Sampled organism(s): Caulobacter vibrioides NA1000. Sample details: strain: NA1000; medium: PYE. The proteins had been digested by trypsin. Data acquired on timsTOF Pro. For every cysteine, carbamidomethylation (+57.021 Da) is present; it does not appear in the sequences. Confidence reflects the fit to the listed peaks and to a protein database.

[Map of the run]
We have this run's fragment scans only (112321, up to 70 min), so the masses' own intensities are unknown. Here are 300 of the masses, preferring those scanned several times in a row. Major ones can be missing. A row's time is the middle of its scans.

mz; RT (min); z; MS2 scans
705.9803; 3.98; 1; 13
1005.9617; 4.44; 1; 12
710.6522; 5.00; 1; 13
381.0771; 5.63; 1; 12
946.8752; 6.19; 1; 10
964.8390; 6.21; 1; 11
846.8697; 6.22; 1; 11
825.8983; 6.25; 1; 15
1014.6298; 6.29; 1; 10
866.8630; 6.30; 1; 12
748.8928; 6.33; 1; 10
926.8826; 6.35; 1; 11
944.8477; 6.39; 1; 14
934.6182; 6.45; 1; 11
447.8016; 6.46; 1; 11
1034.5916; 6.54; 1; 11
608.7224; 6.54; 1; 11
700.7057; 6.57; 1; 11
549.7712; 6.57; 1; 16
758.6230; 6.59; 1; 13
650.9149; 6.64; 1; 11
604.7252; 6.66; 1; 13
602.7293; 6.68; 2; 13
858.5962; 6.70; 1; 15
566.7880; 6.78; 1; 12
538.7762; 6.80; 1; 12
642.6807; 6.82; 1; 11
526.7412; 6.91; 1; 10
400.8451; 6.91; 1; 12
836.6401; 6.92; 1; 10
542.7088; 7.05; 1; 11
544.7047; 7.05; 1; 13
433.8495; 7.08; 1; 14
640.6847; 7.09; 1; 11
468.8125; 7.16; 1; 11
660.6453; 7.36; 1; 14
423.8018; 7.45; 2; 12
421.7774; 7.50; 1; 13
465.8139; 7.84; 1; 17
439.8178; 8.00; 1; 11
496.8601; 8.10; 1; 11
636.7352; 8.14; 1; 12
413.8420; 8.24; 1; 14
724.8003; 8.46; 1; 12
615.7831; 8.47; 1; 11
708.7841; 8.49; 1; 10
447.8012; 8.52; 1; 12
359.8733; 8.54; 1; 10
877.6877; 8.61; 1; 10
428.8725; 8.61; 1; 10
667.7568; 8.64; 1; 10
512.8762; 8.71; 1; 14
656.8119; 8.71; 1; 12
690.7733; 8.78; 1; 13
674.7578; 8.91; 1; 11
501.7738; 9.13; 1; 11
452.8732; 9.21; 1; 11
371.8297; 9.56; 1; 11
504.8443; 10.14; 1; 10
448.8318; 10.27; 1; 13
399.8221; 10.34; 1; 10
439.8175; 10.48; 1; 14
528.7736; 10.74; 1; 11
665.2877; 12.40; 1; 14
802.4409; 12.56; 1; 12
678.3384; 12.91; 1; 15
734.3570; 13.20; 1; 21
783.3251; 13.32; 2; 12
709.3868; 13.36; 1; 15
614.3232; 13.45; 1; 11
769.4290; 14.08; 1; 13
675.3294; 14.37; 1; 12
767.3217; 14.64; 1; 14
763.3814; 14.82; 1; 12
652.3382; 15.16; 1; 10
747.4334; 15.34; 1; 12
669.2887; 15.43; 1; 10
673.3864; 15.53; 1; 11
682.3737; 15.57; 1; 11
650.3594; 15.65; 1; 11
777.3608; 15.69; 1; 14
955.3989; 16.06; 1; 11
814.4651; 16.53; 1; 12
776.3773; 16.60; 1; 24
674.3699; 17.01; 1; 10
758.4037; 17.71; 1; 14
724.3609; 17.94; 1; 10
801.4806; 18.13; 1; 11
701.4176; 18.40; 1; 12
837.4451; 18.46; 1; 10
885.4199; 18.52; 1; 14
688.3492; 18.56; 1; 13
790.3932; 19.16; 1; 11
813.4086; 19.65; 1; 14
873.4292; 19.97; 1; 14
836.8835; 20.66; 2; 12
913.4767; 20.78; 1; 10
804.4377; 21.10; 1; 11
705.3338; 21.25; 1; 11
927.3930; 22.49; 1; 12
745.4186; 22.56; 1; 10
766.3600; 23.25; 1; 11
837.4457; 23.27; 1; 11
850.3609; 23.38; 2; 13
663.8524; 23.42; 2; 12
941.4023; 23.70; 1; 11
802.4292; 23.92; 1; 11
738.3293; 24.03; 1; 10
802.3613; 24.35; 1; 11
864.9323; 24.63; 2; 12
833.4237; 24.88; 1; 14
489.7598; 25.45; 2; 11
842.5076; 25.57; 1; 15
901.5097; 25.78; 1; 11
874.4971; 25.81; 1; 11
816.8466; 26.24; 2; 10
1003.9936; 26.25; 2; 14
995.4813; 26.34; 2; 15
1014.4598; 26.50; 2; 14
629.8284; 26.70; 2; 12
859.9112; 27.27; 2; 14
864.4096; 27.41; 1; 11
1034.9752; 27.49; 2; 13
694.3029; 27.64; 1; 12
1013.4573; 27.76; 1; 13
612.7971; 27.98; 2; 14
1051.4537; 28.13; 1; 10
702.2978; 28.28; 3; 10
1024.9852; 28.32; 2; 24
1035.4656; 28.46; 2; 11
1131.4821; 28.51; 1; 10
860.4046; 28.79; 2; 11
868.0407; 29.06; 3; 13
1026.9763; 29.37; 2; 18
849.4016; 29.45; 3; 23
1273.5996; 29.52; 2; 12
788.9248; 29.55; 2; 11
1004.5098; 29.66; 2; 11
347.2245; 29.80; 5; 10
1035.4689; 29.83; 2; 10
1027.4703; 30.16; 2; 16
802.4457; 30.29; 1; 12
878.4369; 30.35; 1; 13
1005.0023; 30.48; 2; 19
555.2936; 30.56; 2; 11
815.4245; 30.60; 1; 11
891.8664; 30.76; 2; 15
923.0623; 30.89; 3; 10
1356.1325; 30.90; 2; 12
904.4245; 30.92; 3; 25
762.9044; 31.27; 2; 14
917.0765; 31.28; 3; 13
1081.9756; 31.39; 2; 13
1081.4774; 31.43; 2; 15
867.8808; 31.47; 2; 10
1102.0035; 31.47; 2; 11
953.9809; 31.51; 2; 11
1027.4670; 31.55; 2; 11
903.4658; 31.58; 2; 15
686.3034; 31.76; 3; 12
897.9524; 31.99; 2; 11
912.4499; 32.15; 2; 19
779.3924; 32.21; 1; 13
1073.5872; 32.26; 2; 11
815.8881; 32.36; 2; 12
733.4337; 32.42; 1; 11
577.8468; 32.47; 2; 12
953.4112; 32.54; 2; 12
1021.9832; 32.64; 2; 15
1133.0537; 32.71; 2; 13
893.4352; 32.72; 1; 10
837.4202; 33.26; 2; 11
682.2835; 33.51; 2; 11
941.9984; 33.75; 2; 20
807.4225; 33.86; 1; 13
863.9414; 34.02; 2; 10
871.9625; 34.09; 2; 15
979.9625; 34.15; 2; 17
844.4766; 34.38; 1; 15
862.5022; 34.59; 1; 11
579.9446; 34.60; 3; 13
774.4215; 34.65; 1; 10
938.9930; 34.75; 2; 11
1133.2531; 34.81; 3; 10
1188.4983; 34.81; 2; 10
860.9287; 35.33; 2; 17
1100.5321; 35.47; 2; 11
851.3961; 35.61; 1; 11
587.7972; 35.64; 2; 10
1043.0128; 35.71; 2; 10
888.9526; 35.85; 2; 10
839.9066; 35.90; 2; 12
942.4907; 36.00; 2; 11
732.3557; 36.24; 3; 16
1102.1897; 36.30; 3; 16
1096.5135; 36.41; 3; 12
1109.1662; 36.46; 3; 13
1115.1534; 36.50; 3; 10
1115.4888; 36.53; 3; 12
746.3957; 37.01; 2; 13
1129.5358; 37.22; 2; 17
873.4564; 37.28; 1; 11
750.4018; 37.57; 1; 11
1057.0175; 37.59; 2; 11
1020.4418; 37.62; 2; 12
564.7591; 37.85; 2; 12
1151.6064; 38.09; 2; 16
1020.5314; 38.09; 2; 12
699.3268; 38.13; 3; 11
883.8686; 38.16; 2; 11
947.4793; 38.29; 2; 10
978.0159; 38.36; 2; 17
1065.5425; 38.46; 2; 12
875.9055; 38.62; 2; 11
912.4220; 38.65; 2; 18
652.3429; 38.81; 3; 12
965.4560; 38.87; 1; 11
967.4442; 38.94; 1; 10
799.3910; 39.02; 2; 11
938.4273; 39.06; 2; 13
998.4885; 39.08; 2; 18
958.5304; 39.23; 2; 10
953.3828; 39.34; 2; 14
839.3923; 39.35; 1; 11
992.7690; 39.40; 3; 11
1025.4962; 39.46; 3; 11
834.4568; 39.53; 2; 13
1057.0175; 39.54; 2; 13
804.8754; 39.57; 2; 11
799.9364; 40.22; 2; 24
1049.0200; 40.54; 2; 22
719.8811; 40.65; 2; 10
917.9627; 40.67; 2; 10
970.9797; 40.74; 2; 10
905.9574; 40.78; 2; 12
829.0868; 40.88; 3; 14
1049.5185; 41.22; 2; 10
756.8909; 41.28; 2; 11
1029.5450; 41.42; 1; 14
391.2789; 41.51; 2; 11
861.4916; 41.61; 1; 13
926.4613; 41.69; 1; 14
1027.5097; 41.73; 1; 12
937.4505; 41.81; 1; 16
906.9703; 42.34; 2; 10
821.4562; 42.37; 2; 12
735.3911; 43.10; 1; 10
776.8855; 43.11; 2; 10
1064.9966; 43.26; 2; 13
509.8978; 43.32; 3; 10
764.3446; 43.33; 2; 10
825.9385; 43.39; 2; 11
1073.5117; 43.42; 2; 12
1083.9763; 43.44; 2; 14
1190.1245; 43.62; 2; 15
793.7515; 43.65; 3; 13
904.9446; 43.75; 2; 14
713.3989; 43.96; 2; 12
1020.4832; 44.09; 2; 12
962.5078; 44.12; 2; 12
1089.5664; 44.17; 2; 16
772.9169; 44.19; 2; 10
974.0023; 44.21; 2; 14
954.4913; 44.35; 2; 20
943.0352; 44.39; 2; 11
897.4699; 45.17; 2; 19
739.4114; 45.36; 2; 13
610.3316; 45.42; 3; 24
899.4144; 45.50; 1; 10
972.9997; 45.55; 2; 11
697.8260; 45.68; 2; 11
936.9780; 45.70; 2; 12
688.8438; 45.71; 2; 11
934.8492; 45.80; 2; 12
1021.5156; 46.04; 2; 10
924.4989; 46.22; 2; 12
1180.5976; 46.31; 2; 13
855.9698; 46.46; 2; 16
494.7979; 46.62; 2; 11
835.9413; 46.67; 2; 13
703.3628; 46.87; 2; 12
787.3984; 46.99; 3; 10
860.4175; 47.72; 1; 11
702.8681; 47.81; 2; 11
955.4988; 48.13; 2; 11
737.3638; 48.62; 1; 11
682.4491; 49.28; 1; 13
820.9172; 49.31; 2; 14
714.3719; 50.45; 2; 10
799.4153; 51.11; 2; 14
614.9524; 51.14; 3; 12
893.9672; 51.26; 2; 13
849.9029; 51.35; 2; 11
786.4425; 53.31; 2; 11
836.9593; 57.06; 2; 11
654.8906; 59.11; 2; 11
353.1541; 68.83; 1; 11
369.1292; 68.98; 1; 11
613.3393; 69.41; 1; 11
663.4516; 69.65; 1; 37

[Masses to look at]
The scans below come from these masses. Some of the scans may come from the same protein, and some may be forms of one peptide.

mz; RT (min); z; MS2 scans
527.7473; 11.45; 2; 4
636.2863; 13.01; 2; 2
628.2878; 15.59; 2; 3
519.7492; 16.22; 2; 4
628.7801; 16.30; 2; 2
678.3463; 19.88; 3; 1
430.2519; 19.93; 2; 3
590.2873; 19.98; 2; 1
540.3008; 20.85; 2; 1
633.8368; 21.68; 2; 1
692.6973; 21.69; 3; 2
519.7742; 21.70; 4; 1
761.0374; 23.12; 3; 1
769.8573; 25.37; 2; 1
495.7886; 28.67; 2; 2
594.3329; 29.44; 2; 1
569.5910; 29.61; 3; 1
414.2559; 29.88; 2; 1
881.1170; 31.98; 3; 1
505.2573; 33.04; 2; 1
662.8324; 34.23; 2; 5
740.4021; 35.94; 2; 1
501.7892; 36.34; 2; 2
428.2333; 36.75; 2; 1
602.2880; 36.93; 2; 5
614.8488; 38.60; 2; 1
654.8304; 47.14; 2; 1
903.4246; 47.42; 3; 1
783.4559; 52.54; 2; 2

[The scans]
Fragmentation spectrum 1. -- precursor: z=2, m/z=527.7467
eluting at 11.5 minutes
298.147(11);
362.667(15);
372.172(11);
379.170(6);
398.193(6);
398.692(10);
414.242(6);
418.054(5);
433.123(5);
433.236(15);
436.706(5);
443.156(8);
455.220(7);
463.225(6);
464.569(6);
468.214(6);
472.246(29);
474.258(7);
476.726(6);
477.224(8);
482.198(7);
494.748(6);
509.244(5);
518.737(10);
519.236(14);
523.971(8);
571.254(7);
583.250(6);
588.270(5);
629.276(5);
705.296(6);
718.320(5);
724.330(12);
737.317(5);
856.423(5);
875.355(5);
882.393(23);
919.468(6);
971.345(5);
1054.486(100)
Fragment assignments:
472.246 → y4
724.330 → y6 +HD
362.667 → y6++
398.193 → y7++ +A
882.393 → y8 +S
477.224 → y9++ +A
468.214 → b5
583.250 → b6 +D
455.220 → y4-NH3
518.737 → precursor-H2O++
519.236 → precursor-NH3++
1054.486 → precursor
Peptide: TASAHDPARE
Assignment confidence: near certain
Other candidates: n/a

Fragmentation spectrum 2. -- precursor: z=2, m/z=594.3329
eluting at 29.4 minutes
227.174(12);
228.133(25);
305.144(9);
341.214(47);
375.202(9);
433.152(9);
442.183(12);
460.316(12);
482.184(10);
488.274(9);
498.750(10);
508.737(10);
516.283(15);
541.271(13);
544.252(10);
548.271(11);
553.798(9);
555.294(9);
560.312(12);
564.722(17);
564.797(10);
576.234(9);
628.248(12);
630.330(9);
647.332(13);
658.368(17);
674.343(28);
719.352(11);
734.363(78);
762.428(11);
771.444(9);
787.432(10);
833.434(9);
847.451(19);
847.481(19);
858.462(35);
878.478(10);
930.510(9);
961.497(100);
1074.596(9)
Fragment assignments:
560.312 → y5
647.332 → y6 +S
734.363 → y7 +S
847.451 → y8 +I
961.497 → y9 +N
1074.596 → y10 +I
227.174 → b2 +II
341.214 → b3 +N
228.133 → IN internal
Peptide: IINISSIN(+0.98)GQK
Assignment confidence: likely
Other candidates: IINISSINGQ(+0.98)K (long shot)
Positional isomers that this scan does not fully resolve.

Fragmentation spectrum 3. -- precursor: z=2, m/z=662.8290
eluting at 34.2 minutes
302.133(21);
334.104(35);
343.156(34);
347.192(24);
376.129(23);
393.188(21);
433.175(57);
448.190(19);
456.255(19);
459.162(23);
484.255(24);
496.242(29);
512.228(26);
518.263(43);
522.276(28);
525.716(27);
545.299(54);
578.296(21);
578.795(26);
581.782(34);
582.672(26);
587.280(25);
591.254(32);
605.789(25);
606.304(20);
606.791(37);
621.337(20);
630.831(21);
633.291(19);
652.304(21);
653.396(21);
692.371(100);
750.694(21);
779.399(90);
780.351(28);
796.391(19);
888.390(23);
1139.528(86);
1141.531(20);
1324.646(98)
Fragment assignments:
545.299 → y5
692.371 → y6 +F
779.399 → y7 +S
633.291 → b6
780.351 → b7 +F
630.831 → precursor-CH4SO++
1324.646 → precursor
334.104 → ADM(+15.99) internal
433.175 → ADM(+15.99)V internal
Peptide: IADM(+15.99)VSFLAGER
Assignment confidence: toss-up
Other candidates: n/a

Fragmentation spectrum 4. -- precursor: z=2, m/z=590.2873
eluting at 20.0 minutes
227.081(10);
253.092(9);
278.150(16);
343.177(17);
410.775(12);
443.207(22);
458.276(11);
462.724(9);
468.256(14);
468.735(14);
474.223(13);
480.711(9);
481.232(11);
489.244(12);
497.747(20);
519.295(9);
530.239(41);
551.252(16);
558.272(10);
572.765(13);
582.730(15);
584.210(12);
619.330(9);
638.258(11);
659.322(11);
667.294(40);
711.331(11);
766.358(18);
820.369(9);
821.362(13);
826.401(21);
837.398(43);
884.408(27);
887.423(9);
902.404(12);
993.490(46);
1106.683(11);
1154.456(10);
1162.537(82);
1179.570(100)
Fragment assignments:
278.150 → y2 +MK
530.239 → y4 +HD
667.294 → y5 +H
766.358 → y6 +V
837.398 → y7 +A
468.735 → y8++ +V
993.490 → y9 +G
343.177 → b3 +WGV
902.404 → b8
820.369 → y7-NH3
884.408 → b8-H2O
1179.570 → precursor
Peptide: WGVAVHHDMK
Assignment confidence: near certain
Other candidates: n/a

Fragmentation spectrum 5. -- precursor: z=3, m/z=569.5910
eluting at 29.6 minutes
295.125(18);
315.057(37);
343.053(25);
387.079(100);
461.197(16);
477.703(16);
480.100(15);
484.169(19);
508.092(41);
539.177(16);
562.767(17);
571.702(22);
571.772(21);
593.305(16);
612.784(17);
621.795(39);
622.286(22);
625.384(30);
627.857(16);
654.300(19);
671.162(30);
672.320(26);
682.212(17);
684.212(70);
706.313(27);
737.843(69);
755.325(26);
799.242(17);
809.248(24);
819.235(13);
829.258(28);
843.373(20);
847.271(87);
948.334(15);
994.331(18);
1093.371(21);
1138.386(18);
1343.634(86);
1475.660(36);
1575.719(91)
Fragment assignments:
706.313 → y6
843.373 → y7 +H
621.795 → y11++
1343.634 → y12 +T
672.320 → y12++
737.843 → y13++ +M
1575.719 → y14 +T
477.703 → y8-NH3++
612.784 → y11-H2O++
Peptide: MTMTTLGQHGDDMLR
Assignment confidence: very likely
Other candidates: n/a

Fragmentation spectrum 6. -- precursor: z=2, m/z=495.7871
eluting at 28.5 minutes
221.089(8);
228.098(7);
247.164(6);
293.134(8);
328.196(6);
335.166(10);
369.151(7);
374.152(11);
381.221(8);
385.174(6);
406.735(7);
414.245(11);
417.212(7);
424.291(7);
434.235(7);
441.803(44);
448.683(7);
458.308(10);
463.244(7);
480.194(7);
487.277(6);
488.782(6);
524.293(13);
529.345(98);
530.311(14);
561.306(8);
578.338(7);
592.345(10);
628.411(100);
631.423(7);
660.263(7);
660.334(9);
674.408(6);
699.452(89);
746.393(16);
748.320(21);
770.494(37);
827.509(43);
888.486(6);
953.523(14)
Fragment assignments:
458.308 → y4
529.345 → y5 +A
628.411 → y6 +V
699.452 → y7 +A
770.494 → y8 +A
827.509 → y9 +G
221.089 → b2 +YG
328.196 → y3-NH3
487.277 → precursor-NH3++
Peptide: YGAAVALVAR
Assignment confidence: near certain
Other candidates: n/a

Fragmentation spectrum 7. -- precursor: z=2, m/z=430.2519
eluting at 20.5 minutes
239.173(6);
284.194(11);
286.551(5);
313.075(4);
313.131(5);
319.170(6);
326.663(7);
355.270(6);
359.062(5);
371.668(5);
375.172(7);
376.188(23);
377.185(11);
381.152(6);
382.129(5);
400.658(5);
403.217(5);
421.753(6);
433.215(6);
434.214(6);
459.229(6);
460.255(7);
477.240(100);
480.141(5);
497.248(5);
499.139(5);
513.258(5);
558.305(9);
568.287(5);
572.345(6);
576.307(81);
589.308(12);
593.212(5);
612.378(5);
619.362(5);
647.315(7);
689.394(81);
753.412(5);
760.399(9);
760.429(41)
Fragment assignments:
319.170 → y3 +GSR
376.188 → y4 +G
477.240 → y5 +T
576.307 → y6 +V
689.394 → y7 +I
760.429 → y8 +A
284.194 → b3 +VAI
459.229 → y5-H2O
558.305 → y6-H2O
Peptide: VAIVTGGSR
Assignment confidence: likely
Other candidates: VALVTGGSR (long shot)
The I/L forms fit the peaks equally well.

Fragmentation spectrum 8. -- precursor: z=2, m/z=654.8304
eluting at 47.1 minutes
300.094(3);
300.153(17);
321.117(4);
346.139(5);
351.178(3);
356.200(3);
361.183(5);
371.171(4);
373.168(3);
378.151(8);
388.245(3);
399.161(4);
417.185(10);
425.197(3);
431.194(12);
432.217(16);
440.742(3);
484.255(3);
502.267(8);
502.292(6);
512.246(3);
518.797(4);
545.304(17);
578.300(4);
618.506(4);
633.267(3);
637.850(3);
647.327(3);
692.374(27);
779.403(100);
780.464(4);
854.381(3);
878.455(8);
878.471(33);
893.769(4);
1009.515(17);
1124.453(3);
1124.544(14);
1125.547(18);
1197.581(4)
Fragment assignments:
361.183 → y3 +GER
432.217 → y4 +A
545.304 → y5 +L
692.374 → y6 +F
779.403 → y7 +S
878.471 → y8 +V
1009.515 → y9 +M
1124.544 → y10 +D
300.153 → b3 +IAD
431.194 → b4 +M
512.246 → b5-H2O
1125.547 → y10 iso1
Peptide: IADMVSFLAGER
Assignment confidence: near certain
Other candidates: n/a

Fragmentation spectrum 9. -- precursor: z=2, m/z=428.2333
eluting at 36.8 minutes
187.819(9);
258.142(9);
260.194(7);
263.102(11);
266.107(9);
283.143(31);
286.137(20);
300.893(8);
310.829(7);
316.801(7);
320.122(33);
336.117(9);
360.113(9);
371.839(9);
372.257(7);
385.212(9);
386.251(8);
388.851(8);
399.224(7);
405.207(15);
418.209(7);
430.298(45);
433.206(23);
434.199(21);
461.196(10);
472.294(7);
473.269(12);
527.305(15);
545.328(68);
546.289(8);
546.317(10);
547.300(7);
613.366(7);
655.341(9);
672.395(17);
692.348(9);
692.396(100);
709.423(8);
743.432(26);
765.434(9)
Fragment assignments:
260.194 → y2 +LK
430.298 → y4 +GL
545.328 → y5 +D
692.396 → y6 +F
283.143 → a2
286.137 → DGL internal
320.122 → FDG internal
399.224 → DGLL internal
433.206 → FDGL internal
Peptide: YFDGLLK
Assignment confidence: very likely
Other candidates: n/a

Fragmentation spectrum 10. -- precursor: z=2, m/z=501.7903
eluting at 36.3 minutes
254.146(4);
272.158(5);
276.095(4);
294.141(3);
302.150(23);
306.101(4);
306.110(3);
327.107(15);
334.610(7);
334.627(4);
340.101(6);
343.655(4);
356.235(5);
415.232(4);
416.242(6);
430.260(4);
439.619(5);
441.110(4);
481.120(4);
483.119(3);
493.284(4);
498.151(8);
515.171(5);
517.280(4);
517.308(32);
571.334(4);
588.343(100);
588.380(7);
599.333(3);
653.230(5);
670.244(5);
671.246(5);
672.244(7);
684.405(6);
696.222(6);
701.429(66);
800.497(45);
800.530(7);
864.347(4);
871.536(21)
Fragment assignments:
517.308 → y5
588.343 → y6 +A
701.429 → y7 +L
800.497 → y8 +V
871.536 → y9 +A
302.150 → b3 +MAV
415.232 → b4 +L
684.405 → y7-NH3
493.284 → precursor-NH3++
272.158 → LAS internal
Peptide: MAVLASLAAR
Assignment confidence: near certain
Other candidates: n/a

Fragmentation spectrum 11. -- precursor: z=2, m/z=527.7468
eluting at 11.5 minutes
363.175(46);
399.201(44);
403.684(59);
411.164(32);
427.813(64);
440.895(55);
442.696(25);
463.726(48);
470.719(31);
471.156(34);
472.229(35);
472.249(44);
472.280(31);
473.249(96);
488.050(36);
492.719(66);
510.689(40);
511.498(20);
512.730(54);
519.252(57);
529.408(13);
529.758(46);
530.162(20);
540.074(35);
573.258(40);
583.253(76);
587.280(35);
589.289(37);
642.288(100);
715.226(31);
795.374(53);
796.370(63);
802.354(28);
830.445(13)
Fragment assignments:
472.249 → y4
587.280 → y5 +D
795.374 → y7 +AH
583.253 → b6
Peptide: TASAHDPARE
Assignment confidence: likely
Other candidates: n/a

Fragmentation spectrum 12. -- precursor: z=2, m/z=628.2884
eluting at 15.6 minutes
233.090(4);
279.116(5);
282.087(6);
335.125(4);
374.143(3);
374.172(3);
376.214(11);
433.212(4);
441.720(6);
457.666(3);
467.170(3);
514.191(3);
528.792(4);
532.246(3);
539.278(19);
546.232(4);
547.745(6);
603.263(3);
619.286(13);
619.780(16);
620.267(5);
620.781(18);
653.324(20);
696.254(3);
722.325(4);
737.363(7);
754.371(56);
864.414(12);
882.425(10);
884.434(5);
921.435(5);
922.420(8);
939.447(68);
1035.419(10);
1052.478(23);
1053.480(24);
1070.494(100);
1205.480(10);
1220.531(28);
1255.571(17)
Fragment assignments:
376.214 → y4
539.278 → y5 +Y
653.324 → y6 +N
754.371 → y7 +T
882.425 → y8 +Q
441.720 → y8++
939.447 → y9 +G
1070.494 → y10 +M
374.143 → b4
603.263 → b6 +QT
864.414 → y8-H2O
433.212 → y8-NH3++
921.435 → y9-H2O
922.420 → y9-NH3
1052.478 → y10-H2O
1053.480 → y10-NH3
619.286 → precursor-H2O++
619.780 → precursor-NH3++
1255.571 → precursor
Peptide: GQMGQTNYSAAK
Assignment confidence: near certain
Other candidates: n/a

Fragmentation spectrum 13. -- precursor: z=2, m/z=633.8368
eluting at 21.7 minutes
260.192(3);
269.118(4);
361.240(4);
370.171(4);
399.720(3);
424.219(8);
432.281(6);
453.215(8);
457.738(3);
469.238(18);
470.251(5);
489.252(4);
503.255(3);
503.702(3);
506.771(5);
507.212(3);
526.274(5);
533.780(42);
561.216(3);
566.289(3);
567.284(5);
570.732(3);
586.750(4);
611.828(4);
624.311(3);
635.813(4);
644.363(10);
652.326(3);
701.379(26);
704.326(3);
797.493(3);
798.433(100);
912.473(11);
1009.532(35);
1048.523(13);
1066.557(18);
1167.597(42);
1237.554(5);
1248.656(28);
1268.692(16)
Fragment assignments:
260.192 → y2 +LK
361.240 → y3 +T
432.281 → y4 +A
644.363 → y6 +PD
701.379 → y7 +G
798.433 → y8 +P
399.720 → y8++
912.473 → y9 +N
1009.532 → y10 +P
1066.557 → y11 +G
533.780 → y11++
1167.597 → y12 +T
469.238 → b5
566.289 → b6 +P
1048.523 → y11-H2O
370.171 → TGPN internal
Peptide: VTGPNPGPDATLK
Assignment confidence: near certain
Other candidates: n/a

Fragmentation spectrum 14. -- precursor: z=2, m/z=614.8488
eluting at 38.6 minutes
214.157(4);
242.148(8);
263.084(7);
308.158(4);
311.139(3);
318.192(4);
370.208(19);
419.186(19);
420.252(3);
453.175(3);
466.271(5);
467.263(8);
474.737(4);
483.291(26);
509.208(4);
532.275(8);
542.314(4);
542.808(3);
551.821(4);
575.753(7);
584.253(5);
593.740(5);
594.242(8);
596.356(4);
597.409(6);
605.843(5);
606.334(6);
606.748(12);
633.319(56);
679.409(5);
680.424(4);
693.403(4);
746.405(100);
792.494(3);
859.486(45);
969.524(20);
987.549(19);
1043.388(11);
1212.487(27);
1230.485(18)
Fragment assignments:
263.084 → y2 +DE
419.186 → y3 +R
532.275 → y4 +I
633.319 → y5 +T
746.405 → y6 +I
859.486 → y7 +I
987.549 → y8 +Q
242.148 → b3 +AGL
370.208 → b4 +Q
483.291 → b5 +I
308.158 → y5-H2O++
969.524 → y8-H2O
542.314 → y9-NH3++
466.271 → b5-NH3
679.409 → b7-H2O
792.494 → b8-H2O
214.157 → a3
605.843 → precursor-H2O++
606.334 → precursor-NH3++
Peptide: AGLQIITIRDE
Assignment confidence: near certain
Other candidates: n/a

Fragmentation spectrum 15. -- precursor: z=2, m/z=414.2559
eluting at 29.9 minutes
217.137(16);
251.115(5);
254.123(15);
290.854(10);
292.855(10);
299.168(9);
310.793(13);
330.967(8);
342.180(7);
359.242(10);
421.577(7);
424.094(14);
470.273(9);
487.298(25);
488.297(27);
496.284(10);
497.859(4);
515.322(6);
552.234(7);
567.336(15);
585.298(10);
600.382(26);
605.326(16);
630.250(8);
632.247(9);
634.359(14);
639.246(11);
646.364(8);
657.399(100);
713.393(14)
Fragment assignments:
359.242 → y3 +IAR
487.298 → y4 +Q
600.382 → y5 +L
657.399 → y6 +G
470.273 → y4-NH3
Peptide: GLGLQIAR
Assignment confidence: near certain
Other candidates: n/a

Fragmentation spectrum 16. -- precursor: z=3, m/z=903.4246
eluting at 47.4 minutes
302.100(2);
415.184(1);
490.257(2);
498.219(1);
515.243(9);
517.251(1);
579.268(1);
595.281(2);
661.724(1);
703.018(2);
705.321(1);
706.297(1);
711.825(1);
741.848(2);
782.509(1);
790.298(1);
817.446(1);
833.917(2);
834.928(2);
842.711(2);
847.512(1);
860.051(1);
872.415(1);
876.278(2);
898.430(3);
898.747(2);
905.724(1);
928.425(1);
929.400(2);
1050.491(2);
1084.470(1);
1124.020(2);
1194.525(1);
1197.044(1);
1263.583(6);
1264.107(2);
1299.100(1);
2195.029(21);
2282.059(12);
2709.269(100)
Fragment assignments: none made
Peptide: no reliable match

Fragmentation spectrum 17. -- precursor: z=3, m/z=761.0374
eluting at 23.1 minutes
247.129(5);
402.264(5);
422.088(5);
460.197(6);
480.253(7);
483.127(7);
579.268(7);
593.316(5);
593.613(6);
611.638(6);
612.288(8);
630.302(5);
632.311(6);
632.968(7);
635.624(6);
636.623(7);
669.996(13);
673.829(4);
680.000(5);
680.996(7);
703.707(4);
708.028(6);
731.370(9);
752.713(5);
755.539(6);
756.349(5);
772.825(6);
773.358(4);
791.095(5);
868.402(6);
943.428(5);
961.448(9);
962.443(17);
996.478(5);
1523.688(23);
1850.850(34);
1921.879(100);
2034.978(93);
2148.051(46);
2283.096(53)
Fragment assignments: none made
Peptide: no confident match

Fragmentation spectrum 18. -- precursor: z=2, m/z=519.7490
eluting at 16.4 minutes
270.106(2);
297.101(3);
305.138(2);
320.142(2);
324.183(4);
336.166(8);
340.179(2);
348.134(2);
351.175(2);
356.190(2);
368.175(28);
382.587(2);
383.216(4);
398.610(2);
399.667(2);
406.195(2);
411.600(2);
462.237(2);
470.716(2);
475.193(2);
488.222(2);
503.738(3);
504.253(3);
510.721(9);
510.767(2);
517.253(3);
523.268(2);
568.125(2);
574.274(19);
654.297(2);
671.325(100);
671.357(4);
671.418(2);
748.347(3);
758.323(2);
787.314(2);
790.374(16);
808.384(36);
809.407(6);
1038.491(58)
Fragment assignments:
517.253 → y4
574.274 → y5 +G
671.325 → y6 +P
336.166 → y6++
808.384 → y7 +H
368.175 → b3 +VMH
654.297 → y6-NH3
340.179 → a3
1038.491 → precursor
Peptide: VMHPGPMNR
Assignment confidence: near certain
Other candidates: n/a

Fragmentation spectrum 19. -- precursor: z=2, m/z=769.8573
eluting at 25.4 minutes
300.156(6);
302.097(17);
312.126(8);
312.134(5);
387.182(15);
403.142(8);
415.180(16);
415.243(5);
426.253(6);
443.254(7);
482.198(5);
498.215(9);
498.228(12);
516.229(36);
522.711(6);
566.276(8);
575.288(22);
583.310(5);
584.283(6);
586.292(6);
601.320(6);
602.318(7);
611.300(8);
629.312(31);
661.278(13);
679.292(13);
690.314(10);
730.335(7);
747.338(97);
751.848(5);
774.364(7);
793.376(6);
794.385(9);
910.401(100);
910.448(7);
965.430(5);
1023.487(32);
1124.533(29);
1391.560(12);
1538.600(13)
Fragment assignments:
575.288 → y5
690.314 → y6 +D
747.338 → y7 +G
910.401 → y8 +Y
1023.487 → y9 +L
1124.533 → y10 +T
302.097 → b3 +GED
415.180 → b4 +I
516.229 → b5 +T
629.312 → b6 +L
498.215 → b5-H2O
611.300 → b6-H2O
774.364 → b7-H2O
601.320 → a6
Peptide: GEDITLYGDGNQTR
Assignment confidence: near certain
Other candidates: n/a

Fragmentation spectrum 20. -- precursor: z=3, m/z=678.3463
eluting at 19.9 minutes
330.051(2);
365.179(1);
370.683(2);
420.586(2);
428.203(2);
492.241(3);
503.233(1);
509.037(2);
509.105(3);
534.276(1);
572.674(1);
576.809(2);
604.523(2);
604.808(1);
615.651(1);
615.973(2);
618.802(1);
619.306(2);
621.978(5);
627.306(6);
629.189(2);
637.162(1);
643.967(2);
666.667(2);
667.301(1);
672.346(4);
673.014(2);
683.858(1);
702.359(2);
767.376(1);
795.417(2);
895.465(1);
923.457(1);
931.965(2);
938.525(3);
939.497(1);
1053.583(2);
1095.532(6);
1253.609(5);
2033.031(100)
Fragment assignments:
702.359 → y13++
931.965 → y17++
767.376 → b7
1095.532 → b10 +SQL
1253.609 → b12 +GT
627.306 → b12++
683.858 → b13++ +I
923.457 → y17-NH3++
618.802 → b12-NH3++
672.346 → precursor-H2O+++
2033.031 → precursor
619.306 → b12-NH3++ iso1
Peptide: GLQGHHHSQLGTIAYNTAK
Assignment confidence: very likely
Other candidates: n/a

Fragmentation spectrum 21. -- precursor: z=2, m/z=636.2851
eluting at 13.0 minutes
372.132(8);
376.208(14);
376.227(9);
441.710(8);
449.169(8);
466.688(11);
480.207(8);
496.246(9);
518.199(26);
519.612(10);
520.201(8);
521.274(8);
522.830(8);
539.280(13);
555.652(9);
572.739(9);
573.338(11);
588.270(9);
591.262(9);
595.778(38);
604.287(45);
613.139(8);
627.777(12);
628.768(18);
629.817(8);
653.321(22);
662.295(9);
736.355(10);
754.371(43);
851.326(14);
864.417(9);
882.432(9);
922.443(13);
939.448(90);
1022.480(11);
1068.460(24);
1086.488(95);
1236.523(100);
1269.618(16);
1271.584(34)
Relative to scan 12, this peptide measures about 15.99 Da heavier. Shared peaks include scan 12's y5, y6, y7, y8, y8++ and y9. Moved by the same mass: that scan's y10 to 1086.488.
Fragment assignments:
539.280 → y5
653.321 → y6 +N
754.371 → y7 +T
882.432 → y8 +Q
441.710 → y8++
939.448 → y9 +G
1086.488 → y10 +M(+15.99)
518.199 → b5
521.274 → y5-H2O
736.355 → y7-H2O
864.417 → y8-H2O
1022.480 → y10-CH4SO
1068.460 → y10-H2O
372.132 → b4-H2O
604.287 → precursor-CH4SO++
627.777 → precursor-NH3++
Peptide: GQM(+15.99)GQTNYSAAK
Assignment confidence: near certain
Other candidates: n/a

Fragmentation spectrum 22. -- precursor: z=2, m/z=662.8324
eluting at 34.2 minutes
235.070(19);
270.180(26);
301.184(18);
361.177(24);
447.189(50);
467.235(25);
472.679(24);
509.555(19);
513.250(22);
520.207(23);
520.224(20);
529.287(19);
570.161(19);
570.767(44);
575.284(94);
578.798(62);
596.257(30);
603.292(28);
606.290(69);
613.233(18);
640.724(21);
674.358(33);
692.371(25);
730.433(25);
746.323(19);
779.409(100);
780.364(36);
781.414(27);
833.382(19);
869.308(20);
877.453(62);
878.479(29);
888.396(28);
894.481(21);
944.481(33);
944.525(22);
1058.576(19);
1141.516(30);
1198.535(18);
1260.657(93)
Relative to scan 8, this peptide measures about 16.00 Da heavier. Recurring here: that scan's y3, y6, y7 and y8. Shifted by that mass: scan 8's b4 to 447.189.
Fragment assignments:
361.177 → y3 +GER
692.371 → y6 +FLA
779.409 → y7 +S
878.479 → y8 +V
513.250 → y9++ +M(+15.99)
570.767 → y10++ +D
606.290 → y11++ +A
447.189 → b4
780.364 → b7 +VSF
674.358 → y6-H2O
Peptide: IADM(+15.99)VSFLAGER
Assignment confidence: near certain
Other candidates: n/a

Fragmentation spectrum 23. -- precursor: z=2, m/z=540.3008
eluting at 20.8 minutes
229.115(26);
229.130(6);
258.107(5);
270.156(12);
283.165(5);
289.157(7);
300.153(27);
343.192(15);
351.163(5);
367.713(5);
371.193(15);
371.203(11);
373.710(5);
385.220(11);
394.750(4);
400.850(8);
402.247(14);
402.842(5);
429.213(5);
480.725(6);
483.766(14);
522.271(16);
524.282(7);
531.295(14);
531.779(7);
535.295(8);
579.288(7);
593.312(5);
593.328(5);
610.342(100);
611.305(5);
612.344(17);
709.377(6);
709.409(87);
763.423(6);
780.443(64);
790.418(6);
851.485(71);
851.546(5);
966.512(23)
Fragment assignments:
289.157 → y2 +NR
402.247 → y3 +I
610.342 → y5 +AH
709.409 → y6 +V
780.443 → y7 +A
851.485 → y8 +A
966.512 → y9 +D
483.766 → y9++
229.115 → b2 +LD
300.153 → b3 +A
371.193 → b4 +A
385.220 → y3-NH3
522.271 → y4-NH3
593.312 → y5-NH3
763.423 → y7-NH3
531.295 → precursor-H2O++
531.779 → precursor-NH3++
258.107 → DAA internal
Peptide: LDAAVAHINR
Assignment confidence: near certain
Other candidates: n/a

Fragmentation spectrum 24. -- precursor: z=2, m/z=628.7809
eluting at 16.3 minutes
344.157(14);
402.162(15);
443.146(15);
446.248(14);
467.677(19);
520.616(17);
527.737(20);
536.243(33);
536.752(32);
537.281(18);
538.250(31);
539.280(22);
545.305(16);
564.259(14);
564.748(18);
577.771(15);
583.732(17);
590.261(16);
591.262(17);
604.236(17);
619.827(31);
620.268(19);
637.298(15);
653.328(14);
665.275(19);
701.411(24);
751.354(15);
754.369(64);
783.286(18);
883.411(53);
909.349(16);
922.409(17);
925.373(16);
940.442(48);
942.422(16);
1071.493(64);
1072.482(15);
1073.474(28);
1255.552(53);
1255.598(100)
Compared with scan 12, the neutral mass is about 0.98 Da heavier. The peaks in common include that scan's y5, y6 and y7. Shifted by that mass: scan 12's b6 to 604.236, y8 to 883.411, y9 to 940.442, y10 to 1071.493.
Fragment assignments:
539.280 → y5
653.328 → y6 +N
754.369 → y7 +T
883.411 → y8 +Q(+0.98)
940.442 → y9 +G
1071.493 → y10 +M
536.243 → y10++
604.236 → b6
922.409 → y9-H2O
527.737 → y10-NH3++
591.262 → y11-H2O++
620.268 → precursor-NH3++
402.162 → GQ(+0.98)TN internal
Peptide: GQMGQ(+0.98)TNYSAAK
Assignment confidence: near certain
Other candidates: n/a

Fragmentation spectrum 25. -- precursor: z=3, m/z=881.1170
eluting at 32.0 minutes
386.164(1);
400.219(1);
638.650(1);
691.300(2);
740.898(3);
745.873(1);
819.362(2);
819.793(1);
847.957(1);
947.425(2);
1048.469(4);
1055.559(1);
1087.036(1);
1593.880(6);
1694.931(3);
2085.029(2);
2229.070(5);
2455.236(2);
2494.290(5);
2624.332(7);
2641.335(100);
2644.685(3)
Fragment assignments: none made
Peptide: unidentified

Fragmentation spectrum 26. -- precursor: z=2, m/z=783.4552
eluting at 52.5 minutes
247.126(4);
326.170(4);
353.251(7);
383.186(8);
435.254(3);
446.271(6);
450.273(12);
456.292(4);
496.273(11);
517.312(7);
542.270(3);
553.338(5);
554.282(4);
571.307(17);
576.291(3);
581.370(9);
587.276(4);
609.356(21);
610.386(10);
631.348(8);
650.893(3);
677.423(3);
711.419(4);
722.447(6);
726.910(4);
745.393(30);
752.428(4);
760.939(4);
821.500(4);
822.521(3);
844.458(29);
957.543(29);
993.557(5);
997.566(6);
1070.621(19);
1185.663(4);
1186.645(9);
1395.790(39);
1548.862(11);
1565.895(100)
Fragment assignments:
446.271 → y4
517.312 → y5 +A
631.348 → y6 +N
745.393 → y7 +N
844.458 → y8 +V
957.543 → y9 +L
1070.621 → y10 +I
1185.663 → y11 +D
1395.790 → y13 +PI
726.910 → y14++ +G
496.273 → b5
609.356 → b6 +I
722.447 → b7 +L
821.500 → b8 +V
1565.895 → precursor
326.170 → PID internal
Peptide: LGPIDILVNNAGITR
Assignment confidence: near certain
Other candidates: n/a

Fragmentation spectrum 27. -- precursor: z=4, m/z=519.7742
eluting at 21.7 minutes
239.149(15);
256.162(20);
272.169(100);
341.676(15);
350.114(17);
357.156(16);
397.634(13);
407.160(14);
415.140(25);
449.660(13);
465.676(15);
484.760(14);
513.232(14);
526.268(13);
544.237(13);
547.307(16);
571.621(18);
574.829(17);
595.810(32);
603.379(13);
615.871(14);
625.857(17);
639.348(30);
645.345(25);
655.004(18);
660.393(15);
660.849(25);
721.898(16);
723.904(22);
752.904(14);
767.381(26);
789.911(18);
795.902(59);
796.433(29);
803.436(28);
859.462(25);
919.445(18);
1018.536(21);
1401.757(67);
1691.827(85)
Fragment assignments: none made
Peptide: not identified

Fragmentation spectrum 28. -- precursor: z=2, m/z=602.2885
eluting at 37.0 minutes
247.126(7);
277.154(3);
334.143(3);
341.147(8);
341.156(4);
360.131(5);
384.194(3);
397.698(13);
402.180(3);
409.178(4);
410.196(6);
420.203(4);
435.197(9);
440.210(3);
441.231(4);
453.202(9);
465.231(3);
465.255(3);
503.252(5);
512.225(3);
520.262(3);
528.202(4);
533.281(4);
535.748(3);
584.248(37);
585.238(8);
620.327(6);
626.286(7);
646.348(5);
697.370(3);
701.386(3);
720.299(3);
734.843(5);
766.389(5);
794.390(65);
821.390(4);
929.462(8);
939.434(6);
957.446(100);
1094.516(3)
Fragment assignments:
247.126 → y2 +VE
410.196 → y3 +Y
620.327 → y5 +PL
453.202 → b4
584.248 → b5 +M
341.156 → b6++ +P
794.390 → b7 +L
397.698 → b7++
957.446 → b8 +Y
435.197 → b4-H2O
939.434 → b8-H2O
766.389 → a7
277.154 → LY internal
Peptide: HDVTMPLYVE
Assignment confidence: near certain
Other candidates: n/a

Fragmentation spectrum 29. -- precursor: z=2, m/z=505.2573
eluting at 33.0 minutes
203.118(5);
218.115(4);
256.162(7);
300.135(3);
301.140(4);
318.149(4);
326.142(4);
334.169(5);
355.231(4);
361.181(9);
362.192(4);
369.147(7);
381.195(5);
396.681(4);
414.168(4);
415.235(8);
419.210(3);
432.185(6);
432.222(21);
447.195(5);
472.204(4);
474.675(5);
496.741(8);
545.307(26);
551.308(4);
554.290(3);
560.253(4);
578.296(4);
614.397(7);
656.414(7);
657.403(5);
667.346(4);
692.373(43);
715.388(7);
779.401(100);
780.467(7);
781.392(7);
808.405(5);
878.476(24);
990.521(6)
Against scan 8, the neutral mass is about 299.15 Da lighter. The peaks in common include scan 8's y3, y4, y5, y6, y7 and y8.
Fragment assignments:
361.181 → y3 +GER
432.222 → y4 +A
545.307 → y5 +L
692.373 → y6 +F
779.401 → y7 +S
878.476 → y8 +V
318.149 → b3 +MVS
578.296 → b5 +FL
381.195 → y7-H2O++
300.135 → b3-H2O
203.118 → a2
496.741 → precursor-NH3++
Peptide: MVSFLAGER
Assignment confidence: near certain
Other candidates: n/a

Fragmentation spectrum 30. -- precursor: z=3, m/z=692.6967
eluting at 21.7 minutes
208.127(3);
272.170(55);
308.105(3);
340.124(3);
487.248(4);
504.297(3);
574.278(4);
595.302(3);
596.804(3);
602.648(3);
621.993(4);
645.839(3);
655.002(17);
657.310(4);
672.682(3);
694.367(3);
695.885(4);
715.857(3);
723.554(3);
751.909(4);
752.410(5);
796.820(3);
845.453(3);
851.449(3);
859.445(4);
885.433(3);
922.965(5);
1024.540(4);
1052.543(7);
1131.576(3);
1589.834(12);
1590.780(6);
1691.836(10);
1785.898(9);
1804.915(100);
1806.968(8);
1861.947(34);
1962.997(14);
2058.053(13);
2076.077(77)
Fragment assignments:
272.170 → y2 +PR
1052.543 → y9
595.302 → y10++ +H
751.909 → y13++ +TIV
1589.834 → y14 +S
859.445 → y15++ +Q
1861.947 → y17 +GS
1962.997 → y18 +T
655.002 → y18+++
487.248 → b5
574.278 → b6 +S
1024.540 → b10
695.885 → b13++ +RPL
845.453 → b16++ +PSD
1804.915 → b17 +D
922.965 → y17-NH3++
657.310 → b7-H2O
2076.077 → precursor
752.410 → y13++ iso1
Peptide: LTGSQSTIVHRPLPSDDPR
Assignment confidence: near certain
Other candidates: n/a

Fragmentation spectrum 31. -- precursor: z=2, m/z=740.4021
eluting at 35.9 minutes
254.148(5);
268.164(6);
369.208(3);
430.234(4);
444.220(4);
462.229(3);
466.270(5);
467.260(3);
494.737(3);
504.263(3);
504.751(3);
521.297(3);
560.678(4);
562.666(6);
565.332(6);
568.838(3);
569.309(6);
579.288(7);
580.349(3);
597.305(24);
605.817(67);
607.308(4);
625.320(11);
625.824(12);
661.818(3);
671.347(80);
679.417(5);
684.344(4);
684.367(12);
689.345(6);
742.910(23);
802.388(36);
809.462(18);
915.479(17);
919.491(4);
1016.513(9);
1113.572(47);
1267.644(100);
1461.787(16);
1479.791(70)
Fragment assignments:
671.347 → y6
802.388 → y7 +M
915.479 → y8 +L
1016.513 → y9 +T
1113.572 → y10 +P
605.817 → y11++ +P
1267.644 → y12 +G
565.332 → b6
809.462 → b8 +LM
597.305 → y11-NH3++
625.320 → y12-H2O++
1479.791 → precursor
254.148 → VGP internal
625.824 → y12-H2O++ iso1
Peptide: LVGPPTLMPAQAER
Assignment confidence: near certain
Other candidates: n/a

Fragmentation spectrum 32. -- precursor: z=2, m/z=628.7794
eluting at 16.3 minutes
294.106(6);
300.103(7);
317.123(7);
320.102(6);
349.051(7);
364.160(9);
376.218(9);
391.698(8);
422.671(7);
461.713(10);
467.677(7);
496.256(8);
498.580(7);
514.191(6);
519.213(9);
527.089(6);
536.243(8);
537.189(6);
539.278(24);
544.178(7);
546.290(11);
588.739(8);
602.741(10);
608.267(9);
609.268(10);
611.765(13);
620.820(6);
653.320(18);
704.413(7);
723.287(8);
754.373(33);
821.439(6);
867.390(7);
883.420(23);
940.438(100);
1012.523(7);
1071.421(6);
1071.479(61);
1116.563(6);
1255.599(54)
The same precursor as scan 24 and at about the same time. Recurring here: scan 24's y5, y6, y7, y8, y9, y10 and y10++.
Fragment assignments:
376.218 → y4
539.278 → y5 +Y
653.320 → y6 +N
754.373 → y7 +T
883.420 → y8 +Q(+0.98)
940.438 → y9 +G
1071.479 → y10 +M
536.243 → y10++
317.123 → b3 +GQM
461.713 → y9-H2O++
300.103 → b3-NH3
Peptide: GQMGQ(+0.98)TNYSAAK
Assignment confidence: near certain
Other candidates: n/a

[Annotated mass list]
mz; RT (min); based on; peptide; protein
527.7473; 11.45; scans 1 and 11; TASAHDPARE; pyrB
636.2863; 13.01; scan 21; GQM(+15.99)GQTNYSAAK; Acetoacetyl-CoA reductase (A0A0H3C629)
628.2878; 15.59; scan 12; GQMGQTNYSAAK; Acetoacetyl-CoA reductase (A0A0H3C629)
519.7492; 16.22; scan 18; VMHPGPMNR; pyrB
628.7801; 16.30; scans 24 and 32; GQMGQ(+0.98)TNYSAAK; Acetoacetyl-CoA reductase (A0A0H3C629)
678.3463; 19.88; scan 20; GLQGHHHSQLGTIAYNTAK; D-xylose 1-dehydrogenase (A0A0H3C943)
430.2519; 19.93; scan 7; VAIVTGGSR (I or L uncertain); D-xylose 1-dehydrogenase (A0A0H3C943)
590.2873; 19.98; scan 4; WGVAVHHDMK; pyrB
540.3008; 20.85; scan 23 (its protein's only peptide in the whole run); LDAAVAHINR; FecR family protein (A0A0H3C798) (rests on one peptide)
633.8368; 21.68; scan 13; VTGPNPGPDATLK; Cyclopropane-fatty-acyl-phospholipid synthase (A0A0H3C6R6)
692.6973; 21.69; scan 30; LTGSQSTIVHRPLPSDDPR; dTDP-glucose 4,6-dehydratase (A0A0H3C7D3)
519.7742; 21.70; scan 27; no label; -
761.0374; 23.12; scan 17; no label; -
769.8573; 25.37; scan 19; GEDITLYGDGNQTR; dTDP-glucose 4,6-dehydratase (A0A0H3C7D3)
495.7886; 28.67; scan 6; YGAAVALVAR; D-xylose 1-dehydrogenase (A0A0H3C943)
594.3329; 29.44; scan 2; IINISSIN(+0.98)GQK (site uncertain); Acetoacetyl-CoA reductase (A0A0H3C629)
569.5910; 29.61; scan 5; MTMTTLGQHGDDMLR; D-xylose 1-dehydrogenase (A0A0H3C943)
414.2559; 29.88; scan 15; GLGLQIAR; D-xylose 1-dehydrogenase (A0A0H3C943)
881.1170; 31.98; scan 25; no label; -
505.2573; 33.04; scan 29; MVSFLAGER; Acetoacetyl-CoA reductase (A0A0H3C629)
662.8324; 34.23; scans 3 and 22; IADM(+15.99)VSFLAGER; Acetoacetyl-CoA reductase (A0A0H3C629)
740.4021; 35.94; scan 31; LVGPPTLMPAQAER; pyrB
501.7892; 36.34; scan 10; MAVLASLAAR; pyrB
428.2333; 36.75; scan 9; YFDGLLK; dTDP-glucose 4,6-dehydratase (A0A0H3C7D3)
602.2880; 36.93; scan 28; HDVTMPLYVE; dTDP-glucose 4,6-dehydratase (A0A0H3C7D3)
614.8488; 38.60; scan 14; AGLQIITIRDE; Cyclopropane-fatty-acyl-phospholipid synthase (A0A0H3C6R6)
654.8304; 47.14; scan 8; IADMVSFLAGER; Acetoacetyl-CoA reductase (A0A0H3C629)
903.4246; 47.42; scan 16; no label; -
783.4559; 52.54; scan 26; LGPIDILVNNAGITR; Acetoacetyl-CoA reductase (A0A0H3C629)

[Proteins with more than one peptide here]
- Scans 1, 4, 10, 18 and 31: 5 peptides of Aspartate carbamoyltransferase catalytic subunit (pyrB, Q9A5K4). These scans cover residues 2-11, 207-230, 280-288 and 317-326 of its 332 residues. Scan 11 may belong here too.
- Scans 2, 8, 12, 21, 22, 24, 26, 29 and 32: 5 peptides of Acetoacetyl-CoA reductase (CCNA_00545, A0A0H3C629). These scans cover residues 73-87, 129-151 and 211-222 of its 240 residues. Scan 3 may belong here too.
- Scans 5, 6, 7, 15 and 20: 5 peptides of D-xylose 1-dehydrogenase (CCNA_01345, A0A0H3C943). These scans cover residues 15-31, 36-45, 153-171 and 204-218 of its 260 residues.
- Scans 9, 19, 28 and 30: 4 peptides of dTDP-glucose 4,6-dehydratase (CCNA_01204, A0A0H3C7D3). These scans cover residues 58-67, 199-212, 258-276 and 307-313 of its 315 residues.
- Scans 13 and 14: 2 peptides of Cyclopropane-fatty-acyl-phospholipid synthase (CCNA_01494, A0A0H3C6R6). These scans cover residues 55-67 and 297-307 of its 413 residues.